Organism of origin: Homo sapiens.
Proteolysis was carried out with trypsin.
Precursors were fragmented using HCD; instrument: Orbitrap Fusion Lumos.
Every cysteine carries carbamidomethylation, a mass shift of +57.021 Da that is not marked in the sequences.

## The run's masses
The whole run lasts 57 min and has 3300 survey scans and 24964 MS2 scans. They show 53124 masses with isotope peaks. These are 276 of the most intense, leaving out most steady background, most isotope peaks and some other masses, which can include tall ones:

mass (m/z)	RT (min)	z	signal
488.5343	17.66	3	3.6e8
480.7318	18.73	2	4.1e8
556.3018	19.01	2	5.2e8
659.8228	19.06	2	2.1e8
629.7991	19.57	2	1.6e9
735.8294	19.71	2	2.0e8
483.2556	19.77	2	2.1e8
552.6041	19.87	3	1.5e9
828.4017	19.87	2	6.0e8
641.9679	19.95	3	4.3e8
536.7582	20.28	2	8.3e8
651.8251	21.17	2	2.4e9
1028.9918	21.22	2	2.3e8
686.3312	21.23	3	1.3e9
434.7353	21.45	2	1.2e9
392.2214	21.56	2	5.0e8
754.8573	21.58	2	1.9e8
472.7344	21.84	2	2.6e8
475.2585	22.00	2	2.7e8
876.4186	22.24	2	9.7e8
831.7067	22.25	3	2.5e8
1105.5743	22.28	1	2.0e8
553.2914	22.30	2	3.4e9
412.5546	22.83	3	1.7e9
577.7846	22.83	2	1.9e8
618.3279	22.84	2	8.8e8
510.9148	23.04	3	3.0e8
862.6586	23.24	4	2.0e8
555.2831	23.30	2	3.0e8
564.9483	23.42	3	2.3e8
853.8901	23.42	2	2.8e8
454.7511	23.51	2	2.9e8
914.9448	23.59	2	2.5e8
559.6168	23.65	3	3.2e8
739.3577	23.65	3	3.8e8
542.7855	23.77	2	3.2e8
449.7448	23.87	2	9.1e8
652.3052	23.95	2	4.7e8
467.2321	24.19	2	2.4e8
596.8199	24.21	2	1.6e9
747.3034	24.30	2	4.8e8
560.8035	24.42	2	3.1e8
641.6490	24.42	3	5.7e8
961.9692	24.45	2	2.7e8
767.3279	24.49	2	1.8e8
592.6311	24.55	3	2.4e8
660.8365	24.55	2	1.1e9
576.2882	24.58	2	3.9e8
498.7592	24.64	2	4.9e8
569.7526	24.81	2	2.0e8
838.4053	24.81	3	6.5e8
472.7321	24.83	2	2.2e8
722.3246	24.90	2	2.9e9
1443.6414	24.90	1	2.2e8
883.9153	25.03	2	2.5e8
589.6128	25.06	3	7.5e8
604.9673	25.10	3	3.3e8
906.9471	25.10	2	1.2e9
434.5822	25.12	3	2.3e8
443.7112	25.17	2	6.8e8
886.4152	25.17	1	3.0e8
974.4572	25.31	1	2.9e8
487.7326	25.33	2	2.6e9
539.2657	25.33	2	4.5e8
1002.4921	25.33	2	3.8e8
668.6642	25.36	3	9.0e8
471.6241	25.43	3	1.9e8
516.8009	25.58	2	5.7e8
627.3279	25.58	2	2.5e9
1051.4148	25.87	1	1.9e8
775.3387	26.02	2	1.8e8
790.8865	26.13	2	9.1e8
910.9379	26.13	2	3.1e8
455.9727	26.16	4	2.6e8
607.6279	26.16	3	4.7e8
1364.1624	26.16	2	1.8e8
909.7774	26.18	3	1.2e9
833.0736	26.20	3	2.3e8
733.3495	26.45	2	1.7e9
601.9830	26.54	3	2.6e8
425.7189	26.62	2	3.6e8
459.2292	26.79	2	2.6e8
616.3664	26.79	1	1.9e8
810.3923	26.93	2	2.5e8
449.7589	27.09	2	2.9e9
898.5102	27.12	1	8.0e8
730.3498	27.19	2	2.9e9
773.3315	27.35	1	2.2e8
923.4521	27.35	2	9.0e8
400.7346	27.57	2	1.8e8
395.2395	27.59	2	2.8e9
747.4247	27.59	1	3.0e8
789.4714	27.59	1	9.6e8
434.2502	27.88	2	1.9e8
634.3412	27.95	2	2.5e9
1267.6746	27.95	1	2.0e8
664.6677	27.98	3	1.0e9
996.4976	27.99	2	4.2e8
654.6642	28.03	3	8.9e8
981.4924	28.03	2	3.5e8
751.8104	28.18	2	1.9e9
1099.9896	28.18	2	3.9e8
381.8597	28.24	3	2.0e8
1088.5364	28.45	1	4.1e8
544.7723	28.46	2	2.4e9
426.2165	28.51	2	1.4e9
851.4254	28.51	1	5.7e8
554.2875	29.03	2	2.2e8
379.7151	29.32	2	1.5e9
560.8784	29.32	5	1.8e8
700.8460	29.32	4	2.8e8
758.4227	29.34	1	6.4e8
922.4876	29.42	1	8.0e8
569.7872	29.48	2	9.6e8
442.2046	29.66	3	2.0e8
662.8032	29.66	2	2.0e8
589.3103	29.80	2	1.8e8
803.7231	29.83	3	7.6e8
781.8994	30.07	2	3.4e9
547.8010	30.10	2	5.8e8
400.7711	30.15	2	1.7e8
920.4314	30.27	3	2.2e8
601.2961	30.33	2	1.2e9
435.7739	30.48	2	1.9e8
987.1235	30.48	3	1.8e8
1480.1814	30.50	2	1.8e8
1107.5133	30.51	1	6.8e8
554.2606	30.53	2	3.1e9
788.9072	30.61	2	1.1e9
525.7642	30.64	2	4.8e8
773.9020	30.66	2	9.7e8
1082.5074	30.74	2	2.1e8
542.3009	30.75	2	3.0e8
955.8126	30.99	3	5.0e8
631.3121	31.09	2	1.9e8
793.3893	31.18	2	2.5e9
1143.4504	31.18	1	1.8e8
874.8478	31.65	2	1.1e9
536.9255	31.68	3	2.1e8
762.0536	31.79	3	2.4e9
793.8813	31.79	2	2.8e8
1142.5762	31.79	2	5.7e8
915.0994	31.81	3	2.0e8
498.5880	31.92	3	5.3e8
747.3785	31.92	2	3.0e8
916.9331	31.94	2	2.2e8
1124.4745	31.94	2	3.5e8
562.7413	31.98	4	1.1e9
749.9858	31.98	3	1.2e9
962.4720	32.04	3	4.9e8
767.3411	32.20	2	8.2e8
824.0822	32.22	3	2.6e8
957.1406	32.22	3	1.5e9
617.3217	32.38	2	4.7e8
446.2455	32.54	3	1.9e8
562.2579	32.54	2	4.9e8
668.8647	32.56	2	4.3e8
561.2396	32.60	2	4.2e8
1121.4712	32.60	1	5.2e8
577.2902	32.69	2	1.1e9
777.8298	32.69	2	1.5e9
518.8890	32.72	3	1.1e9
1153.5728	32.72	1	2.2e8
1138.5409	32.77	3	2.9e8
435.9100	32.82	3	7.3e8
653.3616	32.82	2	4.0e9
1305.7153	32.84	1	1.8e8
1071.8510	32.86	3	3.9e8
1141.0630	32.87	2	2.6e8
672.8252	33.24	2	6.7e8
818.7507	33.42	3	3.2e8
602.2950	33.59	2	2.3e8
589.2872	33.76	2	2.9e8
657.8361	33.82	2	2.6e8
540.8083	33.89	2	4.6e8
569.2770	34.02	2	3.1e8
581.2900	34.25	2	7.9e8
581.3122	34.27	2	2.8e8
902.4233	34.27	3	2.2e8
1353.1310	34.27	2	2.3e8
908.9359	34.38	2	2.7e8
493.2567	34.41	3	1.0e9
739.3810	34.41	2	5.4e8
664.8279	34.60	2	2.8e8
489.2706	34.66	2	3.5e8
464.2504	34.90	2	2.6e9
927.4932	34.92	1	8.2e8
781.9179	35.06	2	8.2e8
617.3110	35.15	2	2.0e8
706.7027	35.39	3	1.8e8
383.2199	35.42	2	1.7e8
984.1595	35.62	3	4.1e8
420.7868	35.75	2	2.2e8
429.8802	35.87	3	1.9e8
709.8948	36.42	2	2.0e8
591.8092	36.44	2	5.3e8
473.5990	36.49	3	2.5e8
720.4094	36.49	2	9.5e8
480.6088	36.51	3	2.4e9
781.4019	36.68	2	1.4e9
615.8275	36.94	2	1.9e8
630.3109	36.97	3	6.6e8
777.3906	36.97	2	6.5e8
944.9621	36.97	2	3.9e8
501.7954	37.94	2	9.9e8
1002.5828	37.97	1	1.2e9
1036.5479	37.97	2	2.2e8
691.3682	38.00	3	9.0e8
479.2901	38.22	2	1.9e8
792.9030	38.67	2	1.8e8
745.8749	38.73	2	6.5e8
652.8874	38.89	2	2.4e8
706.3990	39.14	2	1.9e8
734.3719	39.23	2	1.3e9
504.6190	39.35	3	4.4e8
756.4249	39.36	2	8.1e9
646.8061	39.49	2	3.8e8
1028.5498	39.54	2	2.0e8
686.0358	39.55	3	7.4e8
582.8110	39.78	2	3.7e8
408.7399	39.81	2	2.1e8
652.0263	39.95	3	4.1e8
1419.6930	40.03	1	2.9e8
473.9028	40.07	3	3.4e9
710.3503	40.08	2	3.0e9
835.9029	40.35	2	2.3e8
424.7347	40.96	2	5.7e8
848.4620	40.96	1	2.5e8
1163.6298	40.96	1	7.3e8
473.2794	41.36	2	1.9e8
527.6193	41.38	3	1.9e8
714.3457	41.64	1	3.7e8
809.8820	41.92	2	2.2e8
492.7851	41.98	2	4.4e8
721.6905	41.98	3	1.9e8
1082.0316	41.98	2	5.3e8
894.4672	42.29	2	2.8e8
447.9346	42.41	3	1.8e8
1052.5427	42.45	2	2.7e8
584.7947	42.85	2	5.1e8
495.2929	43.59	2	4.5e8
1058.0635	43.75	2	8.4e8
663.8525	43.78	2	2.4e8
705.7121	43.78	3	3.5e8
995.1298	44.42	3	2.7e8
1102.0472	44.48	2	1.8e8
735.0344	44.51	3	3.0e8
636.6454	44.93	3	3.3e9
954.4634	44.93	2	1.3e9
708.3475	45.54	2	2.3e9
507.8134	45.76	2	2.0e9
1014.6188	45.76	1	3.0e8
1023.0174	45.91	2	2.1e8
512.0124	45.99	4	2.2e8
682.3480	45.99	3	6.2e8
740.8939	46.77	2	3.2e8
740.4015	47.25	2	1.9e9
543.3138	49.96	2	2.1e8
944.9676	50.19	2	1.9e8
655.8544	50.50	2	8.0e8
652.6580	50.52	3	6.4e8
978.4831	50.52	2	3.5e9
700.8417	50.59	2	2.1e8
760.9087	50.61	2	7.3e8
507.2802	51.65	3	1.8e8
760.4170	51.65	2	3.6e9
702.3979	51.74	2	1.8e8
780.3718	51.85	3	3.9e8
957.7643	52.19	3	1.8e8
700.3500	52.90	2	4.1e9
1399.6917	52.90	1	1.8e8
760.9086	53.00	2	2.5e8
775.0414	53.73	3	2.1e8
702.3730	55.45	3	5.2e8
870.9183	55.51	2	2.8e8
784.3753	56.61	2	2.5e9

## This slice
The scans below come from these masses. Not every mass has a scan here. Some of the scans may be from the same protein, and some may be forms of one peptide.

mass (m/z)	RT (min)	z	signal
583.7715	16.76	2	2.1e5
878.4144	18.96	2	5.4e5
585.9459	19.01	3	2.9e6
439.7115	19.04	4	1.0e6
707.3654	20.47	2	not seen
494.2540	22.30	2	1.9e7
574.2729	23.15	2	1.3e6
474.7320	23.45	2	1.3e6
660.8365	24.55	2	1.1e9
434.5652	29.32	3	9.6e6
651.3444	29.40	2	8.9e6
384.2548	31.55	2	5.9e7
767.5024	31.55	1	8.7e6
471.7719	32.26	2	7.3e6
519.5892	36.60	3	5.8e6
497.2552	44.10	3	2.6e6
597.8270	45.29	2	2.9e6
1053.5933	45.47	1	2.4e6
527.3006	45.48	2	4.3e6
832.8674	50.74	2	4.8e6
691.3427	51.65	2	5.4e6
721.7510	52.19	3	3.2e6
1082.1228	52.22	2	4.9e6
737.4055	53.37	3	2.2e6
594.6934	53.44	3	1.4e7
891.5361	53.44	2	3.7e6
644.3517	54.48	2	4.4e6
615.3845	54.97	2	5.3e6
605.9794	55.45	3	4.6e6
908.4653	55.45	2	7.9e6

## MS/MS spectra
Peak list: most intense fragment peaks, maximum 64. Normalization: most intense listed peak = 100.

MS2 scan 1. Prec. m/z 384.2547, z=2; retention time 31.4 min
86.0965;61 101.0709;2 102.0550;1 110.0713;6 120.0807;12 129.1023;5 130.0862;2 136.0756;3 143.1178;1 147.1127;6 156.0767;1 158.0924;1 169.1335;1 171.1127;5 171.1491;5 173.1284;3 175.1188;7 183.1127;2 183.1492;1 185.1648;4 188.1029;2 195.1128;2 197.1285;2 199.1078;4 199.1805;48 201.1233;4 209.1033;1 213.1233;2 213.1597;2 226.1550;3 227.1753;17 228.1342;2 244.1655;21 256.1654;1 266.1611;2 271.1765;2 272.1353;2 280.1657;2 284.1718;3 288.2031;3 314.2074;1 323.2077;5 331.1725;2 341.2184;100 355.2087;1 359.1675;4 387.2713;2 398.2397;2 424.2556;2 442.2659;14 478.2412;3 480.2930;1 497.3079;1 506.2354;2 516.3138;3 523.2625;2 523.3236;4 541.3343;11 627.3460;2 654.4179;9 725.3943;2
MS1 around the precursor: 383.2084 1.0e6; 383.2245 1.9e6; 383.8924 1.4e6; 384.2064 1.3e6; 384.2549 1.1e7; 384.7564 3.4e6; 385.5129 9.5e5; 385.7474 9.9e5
Assigned peaks: 147.11 (y(1)); 244.17 (y(2)); 341.22 (y(3)); 442.27 (y(4)); 541.33 (y(5)); 654.42 (y(6)); 227.18 (b(2)); 129.10 (y(1)-H2O); 130.09 (y(1)-NH3); 226.16 (y(2)-H2O); 323.21 (y(3)-H2O); 424.26 (y(4)-H2O); 213.12 (y(4)-NH3++); 523.32 (y(5)-H2O); 199.18 (a(2)); 171.11 (TP-CO internal); 173.13 (VT-CO internal); 183.11 (VT-H2O internal); 185.16 (LV-CO internal); 195.11 (PP internal); 199.11 (TP internal); 201.12 (VT internal); 213.16 (LV internal); 314.21 (LVT internal); 86.10 (imm. L/I)
Likeliest peptide: LLVTPPK
How sure: confident, 99%
Probably mixed in: RDSFQEVLR, charge 3, m/z 383.87; its peaks: 175.12 (y(1)); 272.14 (b(2)); 288.20 (y(2)); 359.17 (b(3)); 387.27 (y(3)); 506.24 (b(4)); 516.31 (y(4))

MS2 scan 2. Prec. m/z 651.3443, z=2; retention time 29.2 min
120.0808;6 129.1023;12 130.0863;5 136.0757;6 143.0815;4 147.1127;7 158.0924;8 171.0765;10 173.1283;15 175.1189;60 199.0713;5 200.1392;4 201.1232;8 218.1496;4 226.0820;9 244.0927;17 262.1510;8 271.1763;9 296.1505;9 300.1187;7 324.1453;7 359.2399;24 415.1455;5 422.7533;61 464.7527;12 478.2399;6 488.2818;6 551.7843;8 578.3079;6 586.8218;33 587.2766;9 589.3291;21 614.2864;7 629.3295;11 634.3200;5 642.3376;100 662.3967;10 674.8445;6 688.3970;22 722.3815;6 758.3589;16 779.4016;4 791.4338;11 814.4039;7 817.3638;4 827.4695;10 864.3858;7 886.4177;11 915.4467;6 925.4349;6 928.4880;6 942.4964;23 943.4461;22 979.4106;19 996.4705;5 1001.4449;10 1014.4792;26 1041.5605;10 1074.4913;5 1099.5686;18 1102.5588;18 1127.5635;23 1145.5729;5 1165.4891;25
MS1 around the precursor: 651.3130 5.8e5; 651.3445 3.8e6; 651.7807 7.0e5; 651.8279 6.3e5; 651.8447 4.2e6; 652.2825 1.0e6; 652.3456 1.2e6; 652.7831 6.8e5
Assigned peaks: 175.12 (y(1)); 359.24 (y(3)); 488.28 (y(4)); 589.33 (y(5)); 688.40 (y(6)); 422.75 (y(7)++); 586.82 (y(10)++); 244.09 (b(2)); 614.29 (b(5)); 814.40 (b(7)); 943.45 (b(8)); 1014.48 (b(9)); 1127.56 (b(10)); 158.09 (y(1)-NH3); 271.18 (y(2)-NH3); 827.47 (y(7)-NH3); 942.50 (y(8)-NH3); 1041.56 (y(9)-NH3); 578.31 (y(10)-NH3++); 226.08 (b(2)-H2O); 925.43 (b(8)-H2O); 996.47 (b(9)-H2O); 915.45 (a(8)); 1099.57 (a(10)); 642.34 (precursor-H2O++); 173.13 (VT-CO internal); 201.12 (VT internal)
Likeliest peptide: ENVDRVTEALR
How sure: confident, 99%

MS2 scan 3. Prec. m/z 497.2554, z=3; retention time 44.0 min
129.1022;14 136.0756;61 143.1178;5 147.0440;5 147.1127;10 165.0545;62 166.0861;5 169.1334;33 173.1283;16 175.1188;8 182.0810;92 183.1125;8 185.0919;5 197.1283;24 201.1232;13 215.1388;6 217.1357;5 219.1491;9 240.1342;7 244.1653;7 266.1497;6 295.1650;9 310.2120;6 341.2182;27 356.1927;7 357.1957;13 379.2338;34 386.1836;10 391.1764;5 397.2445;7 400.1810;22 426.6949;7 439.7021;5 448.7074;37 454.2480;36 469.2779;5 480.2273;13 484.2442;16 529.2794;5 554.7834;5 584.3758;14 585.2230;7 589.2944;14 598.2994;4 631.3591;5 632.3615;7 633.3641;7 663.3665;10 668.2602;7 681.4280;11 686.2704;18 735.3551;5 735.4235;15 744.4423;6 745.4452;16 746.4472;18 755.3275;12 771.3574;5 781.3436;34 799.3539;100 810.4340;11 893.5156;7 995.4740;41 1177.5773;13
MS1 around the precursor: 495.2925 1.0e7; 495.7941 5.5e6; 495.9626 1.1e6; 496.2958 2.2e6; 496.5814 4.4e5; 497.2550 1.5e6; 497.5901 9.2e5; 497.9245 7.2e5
Assigned peaks: 182.08 (y(1)); 295.17 (y(2)); 585.22 (b(4)); 686.27 (b(5)); 799.35 (b(6)); 400.18 (b(6)++); 448.71 (b(7)++); 995.47 (b(8)); 554.78 (b(9)++); 598.30 (b(10)++); 668.26 (b(5)-H2O); 735.36 (b(6)-CH4SO); 781.34 (b(6)-H2O); 391.18 (b(6)-H2O++); 439.70 (b(7)-H2O++); 1177.58 (b(10)-H2O); 589.29 (b(10)-H2O++); 771.36 (a(6)); 169.13 (PV-CO internal); 173.13 (IS-CO internal); 183.11 (IS-H2O internal); 197.13 (PV internal); 201.12 (IS internal); 215.14 (TI internal); 310.21 (IPV internal); 397.24 (PVIS internal); 136.08 (imm. Y)
Likeliest peptide: M(+15.99)YHHTIPVISLY
How sure: probable, 85%
Also possible: MYH(+15.99)HTIPVISLY - unlikely, 5%; MYHH(+15.99)TIPVISLY - unlikely, 5%

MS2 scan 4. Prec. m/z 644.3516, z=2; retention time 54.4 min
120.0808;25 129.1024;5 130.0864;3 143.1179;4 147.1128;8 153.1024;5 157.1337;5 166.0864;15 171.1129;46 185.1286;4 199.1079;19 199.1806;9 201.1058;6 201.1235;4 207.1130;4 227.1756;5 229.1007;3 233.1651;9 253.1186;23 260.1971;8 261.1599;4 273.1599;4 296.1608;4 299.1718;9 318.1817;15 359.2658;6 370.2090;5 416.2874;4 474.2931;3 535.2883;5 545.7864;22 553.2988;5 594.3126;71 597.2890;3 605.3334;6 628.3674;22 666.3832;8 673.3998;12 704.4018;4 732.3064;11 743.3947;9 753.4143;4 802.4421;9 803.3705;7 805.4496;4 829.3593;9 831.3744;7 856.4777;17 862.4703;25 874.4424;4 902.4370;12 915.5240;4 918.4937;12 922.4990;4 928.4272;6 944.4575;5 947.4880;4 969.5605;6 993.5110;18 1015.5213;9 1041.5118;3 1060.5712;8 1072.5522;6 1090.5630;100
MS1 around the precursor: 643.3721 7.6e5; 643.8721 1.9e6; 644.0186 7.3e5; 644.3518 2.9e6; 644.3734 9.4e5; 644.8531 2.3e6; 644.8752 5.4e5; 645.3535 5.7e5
Assigned peaks: 166.09 (y(1)); 253.12 (y(2)); 918.49 (y(9)); 185.13 (b(2)); 299.17 (b(3)); 370.21 (b(4)); 922.50 (b(10)); 157.13 (a(2)); 120.08 (imm. F)
Likeliest peptide: ALNAPPGTSLISF
How sure: likely, 80%
Also possible: something else - unlikely, 20%

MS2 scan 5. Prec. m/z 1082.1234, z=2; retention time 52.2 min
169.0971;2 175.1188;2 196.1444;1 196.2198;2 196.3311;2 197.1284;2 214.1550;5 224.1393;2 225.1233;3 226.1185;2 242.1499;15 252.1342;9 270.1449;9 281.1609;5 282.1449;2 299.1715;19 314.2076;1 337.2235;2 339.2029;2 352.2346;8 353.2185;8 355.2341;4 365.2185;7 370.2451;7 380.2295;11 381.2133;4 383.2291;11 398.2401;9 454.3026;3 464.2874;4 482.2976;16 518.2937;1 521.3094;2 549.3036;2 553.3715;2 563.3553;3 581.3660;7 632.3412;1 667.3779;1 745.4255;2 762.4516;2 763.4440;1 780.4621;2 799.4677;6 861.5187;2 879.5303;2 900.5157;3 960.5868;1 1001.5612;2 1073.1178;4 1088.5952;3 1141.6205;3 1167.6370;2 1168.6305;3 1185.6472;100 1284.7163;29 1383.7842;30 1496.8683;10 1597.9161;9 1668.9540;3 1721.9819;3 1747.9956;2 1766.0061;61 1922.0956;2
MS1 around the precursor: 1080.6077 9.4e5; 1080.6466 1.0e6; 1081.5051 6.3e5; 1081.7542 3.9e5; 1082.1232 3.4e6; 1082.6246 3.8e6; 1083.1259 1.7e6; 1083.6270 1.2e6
Assigned peaks: 175.12 (y(1)); 518.29 (y(4)); 799.47 (y(7)); 900.52 (y(8)); 1001.56 (y(9)); 1088.60 (y(10)); 1185.65 (y(11)); 1284.72 (y(12)); 1383.78 (y(13)); 1496.87 (y(14)); 1597.92 (y(15)); 1668.95 (y(16)); 1766.01 (y(17)); 1922.10 (y(19)); 242.15 (b(2)); 299.17 (b(3)); 398.24 (b(4)); 667.38 (b(7)); 780.46 (b(8)); 879.53 (b(9)); 1167.64 (y(11)-H2O); 1168.63 (y(11)-NH3); 1748.00 (y(17)-H2O); 224.14 (b(2)-H2O); 225.12 (b(2)-NH3); 281.16 (b(3)-H2O); 282.14 (b(3)-NH3); 380.23 (b(4)-H2O); 381.21 (b(4)-NH3); 549.30 (b(6)-NH3); 762.45 (b(8)-H2O); 861.52 (b(9)-H2O); 960.59 (b(10)-H2O); 214.16 (a(2)); 370.25 (a(4)); 1073.12 (precursor-H2O++); 169.10 (PA internal); 197.13 (VP internal); 252.13 (PAT-H2O internal); 270.14 (PAT internal); 314.21 (TIV internal); 383.23 (PATI internal); 482.30 (PATIV internal); 581.37 (PATIVV internal)
Likeliest peptide: QLGVPATIVVPSTTPALTIER
How sure: confident, 99%

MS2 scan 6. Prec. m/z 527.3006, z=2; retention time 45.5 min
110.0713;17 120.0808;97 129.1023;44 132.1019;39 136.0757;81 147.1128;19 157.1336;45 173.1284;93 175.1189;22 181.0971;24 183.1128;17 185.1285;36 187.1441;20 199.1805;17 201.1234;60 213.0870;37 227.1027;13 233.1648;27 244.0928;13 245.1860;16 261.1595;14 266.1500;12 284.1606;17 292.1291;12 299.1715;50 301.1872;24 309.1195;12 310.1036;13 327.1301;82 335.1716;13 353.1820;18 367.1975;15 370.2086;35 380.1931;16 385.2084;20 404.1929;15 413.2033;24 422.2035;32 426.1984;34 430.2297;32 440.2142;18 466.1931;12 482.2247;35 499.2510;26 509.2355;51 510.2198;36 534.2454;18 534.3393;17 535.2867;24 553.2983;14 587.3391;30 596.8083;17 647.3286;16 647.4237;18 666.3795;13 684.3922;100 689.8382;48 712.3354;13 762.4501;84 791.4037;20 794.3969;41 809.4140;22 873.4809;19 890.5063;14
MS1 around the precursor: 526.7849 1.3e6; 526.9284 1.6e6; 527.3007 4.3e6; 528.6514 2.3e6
Assigned peaks: 132.10 (y(1)); 245.19 (y(2)); 587.34 (y(6)); 684.39 (y(7)); 185.13 (b(2)); 299.17 (b(3)); 370.21 (b(4)); 809.41 (b(9)); 666.38 (y(7)-H2O); 353.18 (b(4)-NH3); 791.40 (b(9)-H2O); 157.13 (a(2)); 266.15 (APP internal); 380.19 (NAPP internal); 440.21 (PPGTS internal); 553.30 (PPGTSL internal)
Likeliest peptide: ALNAPPGTSLI
How sure: confident, 99%

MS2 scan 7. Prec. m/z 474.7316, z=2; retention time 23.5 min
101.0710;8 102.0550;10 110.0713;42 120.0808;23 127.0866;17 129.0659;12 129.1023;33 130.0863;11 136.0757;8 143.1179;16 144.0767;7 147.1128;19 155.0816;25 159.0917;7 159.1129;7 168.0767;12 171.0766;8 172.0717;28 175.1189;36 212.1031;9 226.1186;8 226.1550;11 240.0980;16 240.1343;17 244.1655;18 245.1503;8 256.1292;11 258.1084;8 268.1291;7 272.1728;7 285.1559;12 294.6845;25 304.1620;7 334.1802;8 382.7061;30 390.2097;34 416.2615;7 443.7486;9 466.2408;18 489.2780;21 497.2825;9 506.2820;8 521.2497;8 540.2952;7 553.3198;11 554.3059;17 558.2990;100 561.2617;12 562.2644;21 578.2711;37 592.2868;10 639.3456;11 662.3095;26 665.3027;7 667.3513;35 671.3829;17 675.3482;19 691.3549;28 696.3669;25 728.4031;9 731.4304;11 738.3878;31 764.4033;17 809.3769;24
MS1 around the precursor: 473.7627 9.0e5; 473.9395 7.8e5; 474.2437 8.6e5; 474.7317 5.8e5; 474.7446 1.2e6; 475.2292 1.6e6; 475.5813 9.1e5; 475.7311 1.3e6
Assigned peaks: 175.12 (y(1)); 390.21 (y(3)); 521.25 (y(4)); 578.27 (y(5)); 691.35 (y(6)); 258.11 (b(2)); 240.10 (b(2)-H2O); 102.06 (a(1)); 101.07 (imm. Q)
Likeliest peptide: EQLGMTNR
How sure: probable, 90%

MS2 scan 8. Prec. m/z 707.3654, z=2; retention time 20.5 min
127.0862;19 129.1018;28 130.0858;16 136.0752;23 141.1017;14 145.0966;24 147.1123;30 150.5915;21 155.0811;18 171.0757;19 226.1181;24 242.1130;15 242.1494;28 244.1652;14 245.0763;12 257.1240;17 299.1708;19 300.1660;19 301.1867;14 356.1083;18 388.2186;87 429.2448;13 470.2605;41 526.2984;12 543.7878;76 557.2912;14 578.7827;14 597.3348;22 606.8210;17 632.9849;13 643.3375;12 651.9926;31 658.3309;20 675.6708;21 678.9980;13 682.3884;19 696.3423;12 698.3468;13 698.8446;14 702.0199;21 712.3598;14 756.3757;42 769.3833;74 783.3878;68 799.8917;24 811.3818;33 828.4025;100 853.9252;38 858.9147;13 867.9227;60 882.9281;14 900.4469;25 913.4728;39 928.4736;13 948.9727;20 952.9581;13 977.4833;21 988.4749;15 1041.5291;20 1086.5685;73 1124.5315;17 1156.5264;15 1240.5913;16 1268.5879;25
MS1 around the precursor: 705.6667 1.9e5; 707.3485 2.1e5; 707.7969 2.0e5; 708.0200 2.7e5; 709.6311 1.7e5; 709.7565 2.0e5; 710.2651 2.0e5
Assigned peaks: 147.11 (y(1)); 643.34 (y(12)++); 257.12 (b(3)); 712.36 (b(7)); 769.38 (b(8)); 129.10 (y(1)-H2O); 130.09 (y(1)-NH3); 756.38 (y(7)-NH3); 698.35 (precursor-H2O++); 698.84 (precursor-NH3++); 136.08 (imm. Y)
Likeliest peptide: QAGLRDAGYTPHK
How sure: probable, 90%

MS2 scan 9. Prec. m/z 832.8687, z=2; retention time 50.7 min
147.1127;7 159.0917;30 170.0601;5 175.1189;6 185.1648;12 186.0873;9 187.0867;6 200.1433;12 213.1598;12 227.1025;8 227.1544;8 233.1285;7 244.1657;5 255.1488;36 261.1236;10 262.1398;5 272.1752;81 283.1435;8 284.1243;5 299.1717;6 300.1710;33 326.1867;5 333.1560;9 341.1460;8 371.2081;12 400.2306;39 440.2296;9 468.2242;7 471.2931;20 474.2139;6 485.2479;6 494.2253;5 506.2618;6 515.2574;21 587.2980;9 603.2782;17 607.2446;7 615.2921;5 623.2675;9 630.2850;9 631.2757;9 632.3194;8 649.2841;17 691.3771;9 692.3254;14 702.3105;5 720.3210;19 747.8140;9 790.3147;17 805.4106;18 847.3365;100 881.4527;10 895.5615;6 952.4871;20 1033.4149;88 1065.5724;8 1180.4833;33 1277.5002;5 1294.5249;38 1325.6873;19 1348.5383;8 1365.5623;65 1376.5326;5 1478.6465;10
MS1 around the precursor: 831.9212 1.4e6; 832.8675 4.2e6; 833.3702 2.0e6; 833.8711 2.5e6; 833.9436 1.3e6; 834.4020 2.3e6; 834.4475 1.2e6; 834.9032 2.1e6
Assigned peaks: 175.12 (y(1)); 272.18 (y(2)); 400.23 (y(3)); 515.26 (y(4)); 630.29 (y(5)); 790.31 (y(6)); 847.34 (y(7)); 1033.41 (y(8)); 1180.48 (y(9)); 1294.52 (y(10)); 1365.56 (y(11)); 1478.65 (y(12)); 300.17 (b(2)); 371.21 (b(3)); 485.25 (b(4)); 632.32 (b(5)); 1277.50 (y(10)-NH3); 1348.54 (y(11)-NH3); 468.22 (b(4)-NH3); 615.29 (b(5)-NH3); 1376.53 (b(11)-NH3); 186.09 (AN internal); 299.17 (LAN internal); 333.16 (ANF internal); 341.15 (DQP internal); 159.09 (imm. W)
Likeliest peptide: WLANFWGCDDQPR
How sure: confident, 99%

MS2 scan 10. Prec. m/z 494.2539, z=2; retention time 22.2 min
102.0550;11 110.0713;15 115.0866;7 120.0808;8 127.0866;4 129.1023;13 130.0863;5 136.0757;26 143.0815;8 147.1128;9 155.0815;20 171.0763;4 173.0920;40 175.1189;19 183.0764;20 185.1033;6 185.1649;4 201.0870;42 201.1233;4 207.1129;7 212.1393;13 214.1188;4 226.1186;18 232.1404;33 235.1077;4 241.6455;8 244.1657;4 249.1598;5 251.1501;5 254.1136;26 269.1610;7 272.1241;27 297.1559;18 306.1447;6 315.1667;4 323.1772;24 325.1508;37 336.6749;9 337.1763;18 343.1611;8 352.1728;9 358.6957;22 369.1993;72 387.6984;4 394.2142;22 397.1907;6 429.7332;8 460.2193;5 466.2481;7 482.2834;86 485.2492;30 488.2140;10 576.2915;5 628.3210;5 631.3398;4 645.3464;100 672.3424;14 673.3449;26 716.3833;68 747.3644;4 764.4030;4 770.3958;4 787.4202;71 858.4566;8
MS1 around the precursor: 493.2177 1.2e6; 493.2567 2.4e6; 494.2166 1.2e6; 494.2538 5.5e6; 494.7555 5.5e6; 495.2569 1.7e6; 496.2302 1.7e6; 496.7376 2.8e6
Assigned peaks: 175.12 (y(1)); 232.14 (y(2)); 369.20 (y(3)); 482.28 (y(4)); 241.65 (y(4)++); 645.35 (y(5)); 323.18 (y(5)++); 716.38 (y(6)); 358.70 (y(6)++); 787.42 (y(7)); 394.21 (y(7)++); 858.46 (y(8)); 429.73 (y(8)++); 201.09 (b(2)); 272.12 (b(3)); 343.16 (b(4)); 352.17 (y(3)-NH3); 628.32 (y(5)-NH3); 770.40 (y(7)-NH3); 183.08 (b(2)-H2O); 254.11 (b(3)-H2O); 325.15 (b(4)-H2O); 488.21 (b(5)-H2O); 102.06 (a(1)); 173.09 (a(2)); 315.17 (a(4)); 485.25 (precursor-H2O++); 115.09 (AA-CO internal); 143.08 (AA internal); 207.11 (AY-CO internal); 214.12 (AAA internal); 235.11 (AY internal); 251.15 (LH internal); 306.14 (AAY internal); 110.07 (imm. H); 136.08 (imm. Y)
Likeliest peptide: EAAAYLHGR
How sure: confident, 99%

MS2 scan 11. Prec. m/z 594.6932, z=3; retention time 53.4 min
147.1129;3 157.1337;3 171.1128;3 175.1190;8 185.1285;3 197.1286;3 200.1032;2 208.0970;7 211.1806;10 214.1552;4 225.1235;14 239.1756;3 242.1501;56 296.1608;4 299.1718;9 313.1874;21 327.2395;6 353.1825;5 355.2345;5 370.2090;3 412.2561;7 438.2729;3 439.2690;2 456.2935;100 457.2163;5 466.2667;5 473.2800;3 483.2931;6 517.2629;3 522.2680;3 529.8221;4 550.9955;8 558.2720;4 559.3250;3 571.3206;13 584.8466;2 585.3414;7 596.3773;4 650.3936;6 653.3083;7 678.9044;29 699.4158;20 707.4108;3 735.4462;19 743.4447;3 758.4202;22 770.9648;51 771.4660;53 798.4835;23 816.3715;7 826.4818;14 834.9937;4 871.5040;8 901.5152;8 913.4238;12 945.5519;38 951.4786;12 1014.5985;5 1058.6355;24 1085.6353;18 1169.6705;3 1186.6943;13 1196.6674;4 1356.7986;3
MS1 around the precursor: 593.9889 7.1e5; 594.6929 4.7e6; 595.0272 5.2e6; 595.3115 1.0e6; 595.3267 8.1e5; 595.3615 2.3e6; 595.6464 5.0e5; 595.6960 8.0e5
Assigned peaks: 175.12 (y(1)); 456.29 (y(4)); 571.32 (y(5)); 699.42 (y(6)); 798.48 (y(7)); 945.55 (y(8)); 473.28 (y(8)++); 1058.64 (y(9)); 529.82 (y(9)++); 1186.69 (y(10)); 650.39 (y(11)++); 1356.80 (y(12)); 678.90 (y(12)++); 735.45 (y(13)++); 770.96 (y(14)++); 834.99 (y(15)++); 242.15 (b(2)); 313.19 (b(3)); 483.29 (b(5)); 596.38 (b(6)); 439.27 (y(4)-NH3); 1169.67 (y(10)-NH3); 584.85 (y(10)-H2O++); 585.34 (y(10)-NH3++); 826.48 (y(15)-NH3++); 225.12 (b(2)-NH3); 296.16 (b(3)-NH3); 466.27 (b(5)-NH3); 707.41 (b(7)-NH3); 214.16 (a(2)); 157.13 (AL-CO internal); 171.11 (LG internal); 185.13 (AL internal); 200.10 (QA internal); 299.17 (GLQ internal); 355.23 (LQL internal); 370.21 (QALG internal); 412.26 (LGLQ internal); 771.47 (y(14)++ 13C)
Likeliest peptide: LQALGLQLFVKDPALR
How sure: confident, 99%

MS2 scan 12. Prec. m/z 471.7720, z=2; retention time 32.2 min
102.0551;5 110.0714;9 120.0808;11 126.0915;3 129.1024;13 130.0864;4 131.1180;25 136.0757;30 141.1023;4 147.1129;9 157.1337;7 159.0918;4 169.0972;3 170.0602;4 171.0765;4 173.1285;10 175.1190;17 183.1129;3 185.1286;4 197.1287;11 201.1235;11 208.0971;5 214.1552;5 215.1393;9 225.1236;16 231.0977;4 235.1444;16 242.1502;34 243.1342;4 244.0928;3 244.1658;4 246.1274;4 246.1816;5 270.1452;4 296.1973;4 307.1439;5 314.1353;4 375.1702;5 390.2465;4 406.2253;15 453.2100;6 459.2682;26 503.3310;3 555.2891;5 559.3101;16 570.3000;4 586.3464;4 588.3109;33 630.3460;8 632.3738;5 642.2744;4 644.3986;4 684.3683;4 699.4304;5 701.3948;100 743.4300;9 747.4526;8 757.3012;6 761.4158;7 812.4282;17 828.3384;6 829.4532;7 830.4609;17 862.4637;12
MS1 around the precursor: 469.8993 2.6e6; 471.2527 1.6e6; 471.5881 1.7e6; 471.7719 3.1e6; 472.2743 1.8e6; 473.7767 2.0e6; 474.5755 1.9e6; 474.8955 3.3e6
Assigned peaks: 175.12 (y(1)); 459.27 (y(4)); 588.31 (y(5)); 701.39 (y(6)); 829.45 (y(7)); 242.15 (b(2)); 570.30 (y(5)-H2O); 684.37 (y(6)-NH3); 812.43 (y(7)-NH3); 406.23 (y(7)-H2O++); 225.12 (b(2)-NH3); 214.16 (a(2)); 215.14 (LE-CO internal); 243.13 (LE internal); 102.06 (imm. E)
Likeliest peptide: LQLEGNLR
How sure: confident, 99%

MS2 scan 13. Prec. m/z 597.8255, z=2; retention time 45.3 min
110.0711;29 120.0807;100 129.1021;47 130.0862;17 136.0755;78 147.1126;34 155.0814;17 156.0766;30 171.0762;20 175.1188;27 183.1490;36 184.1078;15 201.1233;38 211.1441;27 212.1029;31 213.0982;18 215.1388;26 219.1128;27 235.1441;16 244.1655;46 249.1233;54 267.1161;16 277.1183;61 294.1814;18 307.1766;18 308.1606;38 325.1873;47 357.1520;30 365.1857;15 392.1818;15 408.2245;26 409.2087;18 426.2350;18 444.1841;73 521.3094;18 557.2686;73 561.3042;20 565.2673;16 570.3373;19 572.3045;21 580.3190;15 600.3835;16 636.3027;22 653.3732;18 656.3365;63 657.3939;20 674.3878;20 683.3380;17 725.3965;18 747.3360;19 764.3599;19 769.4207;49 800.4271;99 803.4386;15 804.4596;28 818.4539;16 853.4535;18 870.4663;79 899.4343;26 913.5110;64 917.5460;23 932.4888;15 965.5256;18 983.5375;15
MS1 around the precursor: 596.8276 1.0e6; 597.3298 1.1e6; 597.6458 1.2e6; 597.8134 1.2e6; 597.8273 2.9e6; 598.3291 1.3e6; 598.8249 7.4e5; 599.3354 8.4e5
Assigned peaks: 156.08 (y(1)); 213.10 (y(2)); 357.15 (y(4)); 444.18 (y(5)); 557.27 (y(6)); 656.34 (y(7)); 769.42 (y(8)); 870.47 (y(9)); 212.10 (b(2)); 325.19 (b(3)); 426.24 (b(4)); 307.18 (b(3)-H2O); 308.16 (b(3)-NH3); 408.22 (b(4)-H2O); 409.21 (b(4)-NH3); 521.31 (b(5)-H2O); 965.53 (b(10)-NH3); 184.11 (a(2)); 110.07 (imm. H)
Likeliest peptide: NPLTLVISGSGH
How sure: confident, 99%

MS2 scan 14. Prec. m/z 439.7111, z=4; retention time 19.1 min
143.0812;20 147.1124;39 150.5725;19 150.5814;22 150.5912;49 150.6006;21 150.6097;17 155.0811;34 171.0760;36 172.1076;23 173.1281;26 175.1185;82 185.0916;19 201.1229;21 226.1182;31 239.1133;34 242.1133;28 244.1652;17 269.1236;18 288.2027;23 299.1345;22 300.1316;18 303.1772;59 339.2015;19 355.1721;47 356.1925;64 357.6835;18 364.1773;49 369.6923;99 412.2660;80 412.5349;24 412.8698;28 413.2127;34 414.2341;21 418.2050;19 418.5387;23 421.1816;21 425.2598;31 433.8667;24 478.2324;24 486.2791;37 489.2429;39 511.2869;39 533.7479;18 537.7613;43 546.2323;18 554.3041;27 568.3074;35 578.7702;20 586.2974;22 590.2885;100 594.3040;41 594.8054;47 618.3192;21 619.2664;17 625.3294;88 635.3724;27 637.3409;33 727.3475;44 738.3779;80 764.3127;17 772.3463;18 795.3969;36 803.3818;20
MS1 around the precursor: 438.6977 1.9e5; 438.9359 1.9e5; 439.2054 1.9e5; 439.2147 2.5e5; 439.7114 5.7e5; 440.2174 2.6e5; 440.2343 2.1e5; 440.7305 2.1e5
Assigned peaks: 175.12 (y(1)); 418.21 (y(3)); 489.24 (y(4)); 590.29 (y(5)); 727.35 (y(6)); 364.18 (y(6)++); 478.23 (y(8)++); 355.17 (y(6)-H2O++); 533.75 (y(9)-H2O++); 339.20 (b(3)-NH3)
Likeliest peptide: KLNSNDEDIHTANER
How sure: probable, 90%

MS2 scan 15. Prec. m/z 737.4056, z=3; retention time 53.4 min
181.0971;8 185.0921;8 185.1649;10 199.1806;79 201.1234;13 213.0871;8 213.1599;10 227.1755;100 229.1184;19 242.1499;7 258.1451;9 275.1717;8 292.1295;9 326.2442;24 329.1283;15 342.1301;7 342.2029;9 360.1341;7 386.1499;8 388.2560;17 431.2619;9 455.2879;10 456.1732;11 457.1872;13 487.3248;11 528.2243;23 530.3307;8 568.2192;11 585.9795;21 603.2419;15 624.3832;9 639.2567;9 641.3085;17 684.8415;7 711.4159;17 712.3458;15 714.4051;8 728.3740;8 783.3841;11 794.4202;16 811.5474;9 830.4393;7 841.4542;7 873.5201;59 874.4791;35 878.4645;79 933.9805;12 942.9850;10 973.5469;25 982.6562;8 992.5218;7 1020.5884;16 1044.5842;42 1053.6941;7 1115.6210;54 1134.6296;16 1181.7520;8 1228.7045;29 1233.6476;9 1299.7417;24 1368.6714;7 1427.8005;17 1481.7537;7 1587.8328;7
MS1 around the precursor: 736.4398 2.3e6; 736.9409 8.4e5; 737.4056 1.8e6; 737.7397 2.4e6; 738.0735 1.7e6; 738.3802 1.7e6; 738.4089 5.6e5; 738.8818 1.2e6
Assigned peaks: 275.17 (y(2)); 388.26 (y(3)); 487.32 (y(4)); 624.38 (y(5)); 711.42 (y(6)); 874.48 (y(7)); 973.55 (y(8)); 1044.58 (y(9)); 1115.62 (y(10)); 1228.70 (y(11)); 1299.74 (y(12)); 1427.80 (y(14)); 714.41 (y(14)++); 1587.83 (y(15)); 794.42 (y(15)++); 878.46 (y(17)++); 942.99 (y(18)++); 992.52 (y(19)++); 227.18 (b(2)); 326.24 (b(3)); 455.29 (b(4)); 258.15 (y(2)-NH3); 933.98 (y(18)-H2O++); 199.18 (a(2)); 185.16 (LV-CO internal); 201.12 (VE-CO internal); 213.16 (LV internal); 229.12 (VE internal); 242.15 (IQ internal); 329.13 (PAC internal); 342.20 (LVE internal); 360.13 (ACGA internal); 386.15 (PACG internal); 457.19 (PACGA internal); 528.22 (PACGAA internal)
Likeliest peptide: ILVEPACGAALAAVYSHVIQK
How sure: confident, 99%
Probably mixed in: DPENFPFVVLGNK, charge 2, m/z 738.38; its peaks: 213.09 (b(2)); 342.13 (b(3)); 431.26 (y(4)); 456.17 (b(4)); 530.33 (y(5)); 603.24 (b(5)); 873.52 (y(8)); 1020.59 (y(9)); 1134.63 (y(10))

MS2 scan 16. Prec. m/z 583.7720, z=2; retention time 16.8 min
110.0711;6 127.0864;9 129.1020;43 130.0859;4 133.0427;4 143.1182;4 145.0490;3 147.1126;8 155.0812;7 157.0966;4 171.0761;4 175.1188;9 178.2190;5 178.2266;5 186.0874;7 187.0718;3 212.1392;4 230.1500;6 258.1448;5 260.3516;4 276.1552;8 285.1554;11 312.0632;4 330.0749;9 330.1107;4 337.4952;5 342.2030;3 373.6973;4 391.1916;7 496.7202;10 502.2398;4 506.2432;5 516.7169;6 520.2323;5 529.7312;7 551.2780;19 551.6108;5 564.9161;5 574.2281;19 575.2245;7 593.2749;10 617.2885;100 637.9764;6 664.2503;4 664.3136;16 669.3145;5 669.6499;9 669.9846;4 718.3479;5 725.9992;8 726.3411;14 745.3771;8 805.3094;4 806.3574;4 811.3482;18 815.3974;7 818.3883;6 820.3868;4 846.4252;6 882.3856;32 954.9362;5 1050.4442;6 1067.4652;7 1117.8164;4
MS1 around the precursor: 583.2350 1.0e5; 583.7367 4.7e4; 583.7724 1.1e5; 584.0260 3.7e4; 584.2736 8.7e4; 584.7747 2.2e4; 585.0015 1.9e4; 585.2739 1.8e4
Assigned peaks: 147.11 (y(1)); 276.16 (y(2)); 506.24 (y(4)); 593.27 (y(5)); 664.31 (y(6)); 811.35 (y(7)); 882.39 (y(8)); 1067.47 (y(10)); 157.10 (b(2)); 285.16 (b(3)); 130.09 (y(1)-NH3); 258.14 (y(2)-H2O); 818.39 (y(8)-CH4SO); 496.72 (y(9)-H2O++); 1050.44 (y(10)-NH3); 129.10 (a(2))
Likeliest peptide: VGQAM(+15.99)ASTEEK
How sure: confident, 99%

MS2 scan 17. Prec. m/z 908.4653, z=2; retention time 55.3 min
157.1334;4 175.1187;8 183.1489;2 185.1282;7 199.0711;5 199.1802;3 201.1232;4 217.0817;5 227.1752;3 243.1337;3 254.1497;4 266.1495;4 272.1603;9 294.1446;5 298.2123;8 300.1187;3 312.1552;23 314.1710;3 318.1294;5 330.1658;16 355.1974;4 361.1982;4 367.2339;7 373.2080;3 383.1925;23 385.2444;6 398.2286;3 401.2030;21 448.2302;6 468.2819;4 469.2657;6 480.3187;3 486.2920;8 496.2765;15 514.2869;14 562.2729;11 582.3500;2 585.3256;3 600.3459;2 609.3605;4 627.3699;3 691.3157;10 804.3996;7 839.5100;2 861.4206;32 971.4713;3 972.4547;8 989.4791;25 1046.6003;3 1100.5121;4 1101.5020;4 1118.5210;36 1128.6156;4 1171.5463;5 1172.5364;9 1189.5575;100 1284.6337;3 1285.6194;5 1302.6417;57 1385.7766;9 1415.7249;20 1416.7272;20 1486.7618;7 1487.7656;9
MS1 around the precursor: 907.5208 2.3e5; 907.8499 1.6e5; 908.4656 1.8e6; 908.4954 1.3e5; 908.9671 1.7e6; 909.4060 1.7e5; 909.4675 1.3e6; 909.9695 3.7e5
Assigned peaks: 175.12 (y(1)); 361.20 (y(2)); 448.23 (y(3)); 562.27 (y(4)); 691.32 (y(5)); 804.40 (y(6)); 861.42 (y(7)); 989.48 (y(8)); 1118.52 (y(9)); 1189.56 (y(10)); 1302.64 (y(11)); 1415.72 (y(12)); 1486.76 (y(13)); 217.08 (b(2)); 330.17 (b(3)); 401.20 (b(4)); 514.29 (b(5)); 627.37 (b(6)); 971.47 (y(8)-H2O); 972.45 (y(8)-NH3); 1100.51 (y(9)-H2O); 1101.50 (y(9)-NH3); 1171.55 (y(10)-H2O); 1172.54 (y(10)-NH3); 1284.63 (y(11)-H2O); 1285.62 (y(11)-NH3); 199.07 (b(2)-H2O); 312.16 (b(3)-H2O); 383.19 (b(4)-H2O); 496.28 (b(5)-H2O); 609.36 (b(6)-H2O); 373.21 (a(4)); 486.29 (a(5)); 157.13 (LA-CO internal); 185.13 (LA internal); 199.18 (LI-CO internal); 201.12 (SL internal); 227.18 (LI internal); 243.13 (LE internal); 254.15 (SLA-H2O internal); 272.16 (SLA internal); 298.21 (LAL internal); 314.17 (IAE internal); 385.24 (SLAL internal); 1416.73 (y(12) 13C); 1487.77 (y(13) 13C)
Likeliest peptide: ESLALIAEQGLENSWR
How sure: confident, 99%

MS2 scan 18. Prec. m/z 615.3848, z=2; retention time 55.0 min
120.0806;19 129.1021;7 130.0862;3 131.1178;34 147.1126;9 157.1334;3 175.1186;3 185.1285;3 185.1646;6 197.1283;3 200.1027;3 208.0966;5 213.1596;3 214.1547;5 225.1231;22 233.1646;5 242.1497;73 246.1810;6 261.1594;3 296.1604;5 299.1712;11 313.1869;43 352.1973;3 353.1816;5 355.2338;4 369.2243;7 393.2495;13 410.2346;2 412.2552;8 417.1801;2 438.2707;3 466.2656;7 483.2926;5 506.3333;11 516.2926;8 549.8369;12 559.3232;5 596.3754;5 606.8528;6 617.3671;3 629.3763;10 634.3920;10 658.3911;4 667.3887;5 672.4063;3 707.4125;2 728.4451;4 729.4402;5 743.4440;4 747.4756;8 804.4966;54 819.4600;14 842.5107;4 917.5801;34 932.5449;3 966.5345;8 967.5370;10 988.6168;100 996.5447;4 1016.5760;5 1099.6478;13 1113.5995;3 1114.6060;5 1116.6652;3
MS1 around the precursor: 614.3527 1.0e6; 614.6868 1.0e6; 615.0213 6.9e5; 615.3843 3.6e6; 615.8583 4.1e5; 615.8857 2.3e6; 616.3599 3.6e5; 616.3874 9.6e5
Compared with scan 11, the neutral mass is about 552.30 Da lighter. Shared peaks include that scan's b(2), b(3), b(5) and b(6). Moved by the same mass: scan 11's y(6) to 147.11 (y(1) here), y(7) to 246.18 (y(2) here), y(8) to 393.25 (y(3) here), y(9) to 506.33 (y(4) here), y(10) to 634.39 (y(5) here).
Assigned peaks: 147.11 (y(1)); 246.18 (y(2)); 393.25 (y(3)); 506.33 (y(4)); 634.39 (y(5)); 747.48 (y(6)); 804.50 (y(7)); 917.58 (y(8)); 988.62 (y(9)); 242.15 (b(2)); 313.19 (b(3)); 483.29 (b(5)); 596.38 (b(6)); 129.10 (y(1)-H2O); 130.09 (y(1)-NH3); 617.37 (y(5)-NH3); 1099.65 (y(10)-NH3); 225.12 (b(2)-NH3); 296.16 (b(3)-NH3); 466.27 (b(5)-NH3); 707.41 (b(7)-NH3); 214.15 (a(2)); 157.13 (AL-CO internal); 185.13 (AL internal); 200.10 (QA internal); 233.16 (LF-CO internal); 261.16 (LF internal); 299.17 (GLQ internal); 355.23 (LQL internal); 412.26 (LGLQ internal); 120.08 (imm. F)
Likeliest peptide: LQALGLQLFVK
How sure: confident, 99%
Probably mixed in: SVRPGVAIADFVIFPPR, charge 3, m/z 614.35; its peaks: 175.12 (y(1)); 369.22 (y(3)); 516.29 (y(4)); 629.38 (y(5)); 667.39 (b(7)); 728.45 (y(6)); 966.53 (b(10)); 1113.60 (b(11))

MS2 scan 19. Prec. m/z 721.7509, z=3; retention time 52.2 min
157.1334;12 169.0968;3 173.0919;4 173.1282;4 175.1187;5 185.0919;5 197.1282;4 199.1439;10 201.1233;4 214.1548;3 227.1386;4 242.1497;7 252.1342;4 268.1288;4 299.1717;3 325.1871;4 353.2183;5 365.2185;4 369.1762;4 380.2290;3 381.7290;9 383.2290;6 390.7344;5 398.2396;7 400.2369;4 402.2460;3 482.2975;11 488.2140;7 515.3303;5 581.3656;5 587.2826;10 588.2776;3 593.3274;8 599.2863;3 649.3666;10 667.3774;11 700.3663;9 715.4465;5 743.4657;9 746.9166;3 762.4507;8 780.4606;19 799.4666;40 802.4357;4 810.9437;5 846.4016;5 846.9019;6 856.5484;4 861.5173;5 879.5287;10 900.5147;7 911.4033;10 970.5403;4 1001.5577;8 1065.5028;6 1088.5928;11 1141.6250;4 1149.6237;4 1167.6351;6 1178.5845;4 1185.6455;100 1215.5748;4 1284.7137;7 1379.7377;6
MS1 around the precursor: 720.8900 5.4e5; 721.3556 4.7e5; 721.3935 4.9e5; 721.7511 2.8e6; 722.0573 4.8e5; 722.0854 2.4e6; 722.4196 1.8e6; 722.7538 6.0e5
The same neutral mass as scan 5, at another charge and at about the same time. The peaks in common include that scan's b(9), y(1), y(7), y(8), y(9), y(10), y(11) and y(12).
Assigned peaks: 175.12 (y(1)); 799.47 (y(7)); 400.24 (y(7)++); 900.51 (y(8)); 1001.56 (y(9)); 1088.59 (y(10)); 1185.65 (y(11)); 593.33 (y(11)++); 1284.71 (y(12)); 242.15 (b(2)); 299.17 (b(3)); 398.24 (b(4)); 667.38 (b(7)); 780.46 (b(8)); 879.53 (b(9)); 1167.64 (y(11)-H2O); 380.23 (b(4)-H2O); 649.37 (b(7)-H2O); 762.45 (b(8)-H2O); 861.52 (b(9)-H2O); 214.15 (a(2)); 169.10 (PA internal); 173.09 (AT internal); 185.09 (PS internal); 197.13 (VP internal); 199.14 (VV internal); 325.19 (GVPA internal); 383.23 (PATI internal); 482.30 (PATIV internal); 581.37 (PATIVV internal)
Likeliest peptide: QLGVPATIVVPSTTPALTIER
How sure: confident, 98%

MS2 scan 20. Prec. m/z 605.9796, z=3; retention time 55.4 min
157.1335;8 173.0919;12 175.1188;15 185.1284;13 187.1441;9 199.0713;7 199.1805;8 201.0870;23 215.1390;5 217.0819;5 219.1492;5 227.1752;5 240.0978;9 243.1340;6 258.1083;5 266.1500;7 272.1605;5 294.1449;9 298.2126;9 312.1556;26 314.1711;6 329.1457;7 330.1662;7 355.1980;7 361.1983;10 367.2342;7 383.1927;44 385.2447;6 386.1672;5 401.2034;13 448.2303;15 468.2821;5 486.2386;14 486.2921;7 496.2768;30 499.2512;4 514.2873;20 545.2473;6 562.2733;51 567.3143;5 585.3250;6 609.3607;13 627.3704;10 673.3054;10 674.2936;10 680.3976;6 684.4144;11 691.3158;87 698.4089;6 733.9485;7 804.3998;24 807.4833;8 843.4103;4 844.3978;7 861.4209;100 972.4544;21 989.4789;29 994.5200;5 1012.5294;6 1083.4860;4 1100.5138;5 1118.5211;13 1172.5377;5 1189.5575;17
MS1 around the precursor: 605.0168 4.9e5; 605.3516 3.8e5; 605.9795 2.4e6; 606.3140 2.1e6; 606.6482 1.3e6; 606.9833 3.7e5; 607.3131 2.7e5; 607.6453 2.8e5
The same neutral mass as scan 17, at another charge and at about the same time. Recurring here: that scan's y(3), y(4), y(5), y(6), y(7), y(8), y(9) and y(10).
Assigned peaks: 175.12 (y(1)); 361.20 (y(2)); 448.23 (y(3)); 562.27 (y(4)); 691.32 (y(5)); 804.40 (y(6)); 861.42 (y(7)); 989.48 (y(8)); 1118.52 (y(9)); 1189.56 (y(10)); 217.08 (b(2)); 330.17 (b(3)); 401.20 (b(4)); 514.29 (b(5)); 627.37 (b(6)); 698.41 (b(7)); 1012.53 (b(10)); 545.25 (y(4)-NH3); 673.31 (y(5)-H2O); 674.29 (y(5)-NH3); 843.41 (y(7)-H2O); 844.40 (y(7)-NH3); 972.45 (y(8)-NH3); 486.24 (y(8)-H2O++); 1100.51 (y(9)-H2O); 1172.54 (y(10)-NH3); 199.07 (b(2)-H2O); 312.16 (b(3)-H2O); 383.19 (b(4)-H2O); 496.28 (b(5)-H2O); 609.36 (b(6)-H2O); 680.40 (b(7)-H2O); 994.52 (b(10)-H2O); 486.29 (a(5)); 157.13 (LA-CO internal); 173.09 (AE-CO internal); 185.13 (LA internal); 199.18 (LI-CO internal); 201.09 (AE internal); 215.14 (LE-CO internal); 227.18 (LI internal); 240.10 (EQ-H2O internal); 243.13 (LE internal); 258.11 (EQ internal); 272.16 (SLA internal); 298.21 (LAL internal); 314.17 (IAE internal); 329.15 (AEQ internal); 385.24 (SLAL internal); 386.17 (AEQG internal)
Likeliest peptide: ESLALIAEQGLENSWR
How sure: confident, 99%

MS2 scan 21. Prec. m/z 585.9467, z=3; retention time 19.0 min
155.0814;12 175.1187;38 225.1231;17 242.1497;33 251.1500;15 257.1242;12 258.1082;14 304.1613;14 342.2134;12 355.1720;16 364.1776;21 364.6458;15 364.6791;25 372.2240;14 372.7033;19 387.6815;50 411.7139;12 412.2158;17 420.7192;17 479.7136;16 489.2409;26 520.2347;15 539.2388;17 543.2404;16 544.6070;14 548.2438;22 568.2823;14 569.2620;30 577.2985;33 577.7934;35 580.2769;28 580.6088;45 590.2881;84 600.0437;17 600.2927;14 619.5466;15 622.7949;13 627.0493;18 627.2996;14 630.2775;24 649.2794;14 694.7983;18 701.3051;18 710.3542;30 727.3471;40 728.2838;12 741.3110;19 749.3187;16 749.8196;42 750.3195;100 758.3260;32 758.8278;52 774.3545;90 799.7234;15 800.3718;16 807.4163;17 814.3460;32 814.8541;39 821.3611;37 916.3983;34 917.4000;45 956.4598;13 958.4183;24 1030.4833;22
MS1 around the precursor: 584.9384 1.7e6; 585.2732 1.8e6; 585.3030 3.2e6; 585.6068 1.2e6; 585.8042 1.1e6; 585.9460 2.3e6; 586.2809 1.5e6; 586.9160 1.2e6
Same neutral mass as scan 14, in a different charge state and at about the same time. Shared peaks include that scan's y(1), y(4), y(5), y(6) and y(6)++.
Assigned peaks: 175.12 (y(1)); 304.16 (y(2)); 489.24 (y(4)); 590.29 (y(5)); 727.35 (y(6)); 364.18 (y(6)++); 420.72 (y(7)++); 916.40 (b(8)); 355.17 (y(6)-H2O++); 411.71 (y(7)-H2O++); 749.32 (y(13)-NH3++)
Likeliest peptide: KLNSNDEDIHTANER
How sure: probable, 90%

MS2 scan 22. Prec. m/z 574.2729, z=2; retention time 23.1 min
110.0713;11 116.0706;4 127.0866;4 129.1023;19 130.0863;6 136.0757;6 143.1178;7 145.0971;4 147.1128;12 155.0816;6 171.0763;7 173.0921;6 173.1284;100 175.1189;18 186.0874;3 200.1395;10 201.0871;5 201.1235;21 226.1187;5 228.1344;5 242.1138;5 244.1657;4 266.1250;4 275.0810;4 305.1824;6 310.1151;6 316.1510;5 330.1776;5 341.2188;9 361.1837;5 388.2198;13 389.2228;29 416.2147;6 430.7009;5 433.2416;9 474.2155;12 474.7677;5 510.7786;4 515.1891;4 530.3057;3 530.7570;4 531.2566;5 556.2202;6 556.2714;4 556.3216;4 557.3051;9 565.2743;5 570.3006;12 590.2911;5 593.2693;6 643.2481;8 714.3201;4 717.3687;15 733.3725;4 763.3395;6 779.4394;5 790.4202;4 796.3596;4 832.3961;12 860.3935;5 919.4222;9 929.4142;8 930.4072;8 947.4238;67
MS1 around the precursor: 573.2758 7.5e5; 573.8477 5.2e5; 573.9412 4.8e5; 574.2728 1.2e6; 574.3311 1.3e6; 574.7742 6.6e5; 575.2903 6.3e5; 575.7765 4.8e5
Assigned peaks: 147.11 (y(1)); 305.18 (y(3)); 433.24 (y(4)); 570.30 (y(5)); 717.37 (y(6)); 832.40 (y(7)); 947.42 (y(8)); 474.22 (y(8)++); 530.76 (y(9)++); 201.12 (b(2)); 316.15 (b(3)); 129.10 (y(1)-H2O); 130.09 (y(1)-NH3); 416.21 (y(4)-NH3); 929.41 (y(8)-H2O); 173.13 (a(2)); 186.09 (QG internal); 266.13 (HQ internal); 515.19 (DDFH internal); 110.07 (imm. H); 531.26 (y(9)++ 13C)
Likeliest peptide: SIDDFHQGTK
How sure: confident, 99%

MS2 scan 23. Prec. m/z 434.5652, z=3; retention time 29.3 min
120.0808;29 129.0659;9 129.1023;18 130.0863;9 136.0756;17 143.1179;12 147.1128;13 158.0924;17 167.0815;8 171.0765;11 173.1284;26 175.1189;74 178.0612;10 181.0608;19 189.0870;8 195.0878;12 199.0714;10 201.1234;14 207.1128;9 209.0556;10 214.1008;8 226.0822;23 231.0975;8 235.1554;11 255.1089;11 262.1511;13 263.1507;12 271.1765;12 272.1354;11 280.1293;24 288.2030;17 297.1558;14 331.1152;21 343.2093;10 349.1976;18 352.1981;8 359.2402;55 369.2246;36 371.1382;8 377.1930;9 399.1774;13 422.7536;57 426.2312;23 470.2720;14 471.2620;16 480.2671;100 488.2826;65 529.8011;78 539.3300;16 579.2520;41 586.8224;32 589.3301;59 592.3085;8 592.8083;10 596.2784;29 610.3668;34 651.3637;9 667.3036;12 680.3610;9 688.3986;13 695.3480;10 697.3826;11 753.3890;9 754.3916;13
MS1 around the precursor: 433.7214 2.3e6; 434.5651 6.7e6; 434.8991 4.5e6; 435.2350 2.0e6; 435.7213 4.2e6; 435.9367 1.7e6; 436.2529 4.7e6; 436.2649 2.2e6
Same neutral mass as scan 2, at another charge and at about the same time. Recurring here: scan 2's y(1), y(3), y(4), y(5), y(6), y(7)++ and y(10)++.
Assigned peaks: 175.12 (y(1)); 288.20 (y(2)); 359.24 (y(3)); 488.28 (y(4)); 589.33 (y(5)); 688.40 (y(6)); 422.75 (y(7)++); 480.27 (y(8)++); 529.80 (y(9)++); 586.82 (y(10)++); 158.09 (y(1)-NH3); 271.18 (y(2)-NH3); 470.27 (y(4)-H2O); 226.08 (b(2)-H2O); 596.28 (b(5)-H2O); 695.35 (b(6)-H2O); 173.13 (VT-CO internal); 201.12 (VT internal); 231.10 (TE internal); 272.14 (DR internal)
Likeliest peptide: ENVDRVTEALR
How sure: confident, 99%

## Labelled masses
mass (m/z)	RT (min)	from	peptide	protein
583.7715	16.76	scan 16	VGQAM(+15.99)ASTEEK	STT3A
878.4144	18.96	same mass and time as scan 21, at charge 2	KLNSNDEDIHTANER	ASL
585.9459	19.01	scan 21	KLNSNDEDIHTANER	ASL
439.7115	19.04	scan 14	KLNSNDEDIHTANER	ASL
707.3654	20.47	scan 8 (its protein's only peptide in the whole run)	QAGLRDAGYTPHK	KIAA1191 (rests on one peptide)
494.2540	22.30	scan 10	EAAAYLHGR	AGXT
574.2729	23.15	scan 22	SIDDFHQGTK	DPYS
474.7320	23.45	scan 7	EQLGMTNR	SDS
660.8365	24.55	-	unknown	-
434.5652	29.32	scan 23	ENVDRVTEALR	AGXT
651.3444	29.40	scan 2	ENVDRVTEALR	AGXT
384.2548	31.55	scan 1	LLVTPPK	AGXT
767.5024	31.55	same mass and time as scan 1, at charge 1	LLVTPPK	AGXT
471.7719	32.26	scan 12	LQLEGNLR	SDS
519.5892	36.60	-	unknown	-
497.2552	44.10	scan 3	M(+15.99)YHHTIPVISLY (site uncertain)	AGXT
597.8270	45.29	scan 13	NPLTLVISGSGH	AGXT
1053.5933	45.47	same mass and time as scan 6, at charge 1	ALNAPPGTSLI	AGXT
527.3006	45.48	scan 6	ALNAPPGTSLI	AGXT
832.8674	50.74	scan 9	WLANFWGCDDQPR	AGXT
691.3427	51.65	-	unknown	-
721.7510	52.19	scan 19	QLGVPATIVVPSTTPALTIER	SDS
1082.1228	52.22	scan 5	QLGVPATIVVPSTTPALTIER	SDS
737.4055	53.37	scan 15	ILVEPACGAALAAVYSHVIQK	SDS
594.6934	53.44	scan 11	LQALGLQLFVKDPALR	AGXT
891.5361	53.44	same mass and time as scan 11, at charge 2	LQALGLQLFVKDPALR	AGXT
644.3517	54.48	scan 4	ALNAPPGTSLISF (uncertain)	AGXT, if the peptide is right
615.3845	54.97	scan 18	LQALGLQLFVK	AGXT
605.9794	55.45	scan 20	ESLALIAEQGLENSWR	AGXT
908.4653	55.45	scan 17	ESLALIAEQGLENSWR	AGXT

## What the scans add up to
- Scans 1, 2, 3, 6, 9, 10, 11, 13, 17, 18, 20 and 23: 10 peptides of Alanine--glyoxylate aminotransferase (AGXT, P21549). These scans cover residues 6-12, 72-83, 210-220, 246-270, 274-289, 293-317 and 371-381 of its 392 residues. Scan 4 may belong here too.
- Scans 5, 7, 12, 15 and 19: 4 peptides of L-serine dehydratase/L-threonine deaminase (SDS, P20132). These scans cover residues 78-98, 264-292 and 318-325 of its 328 residues.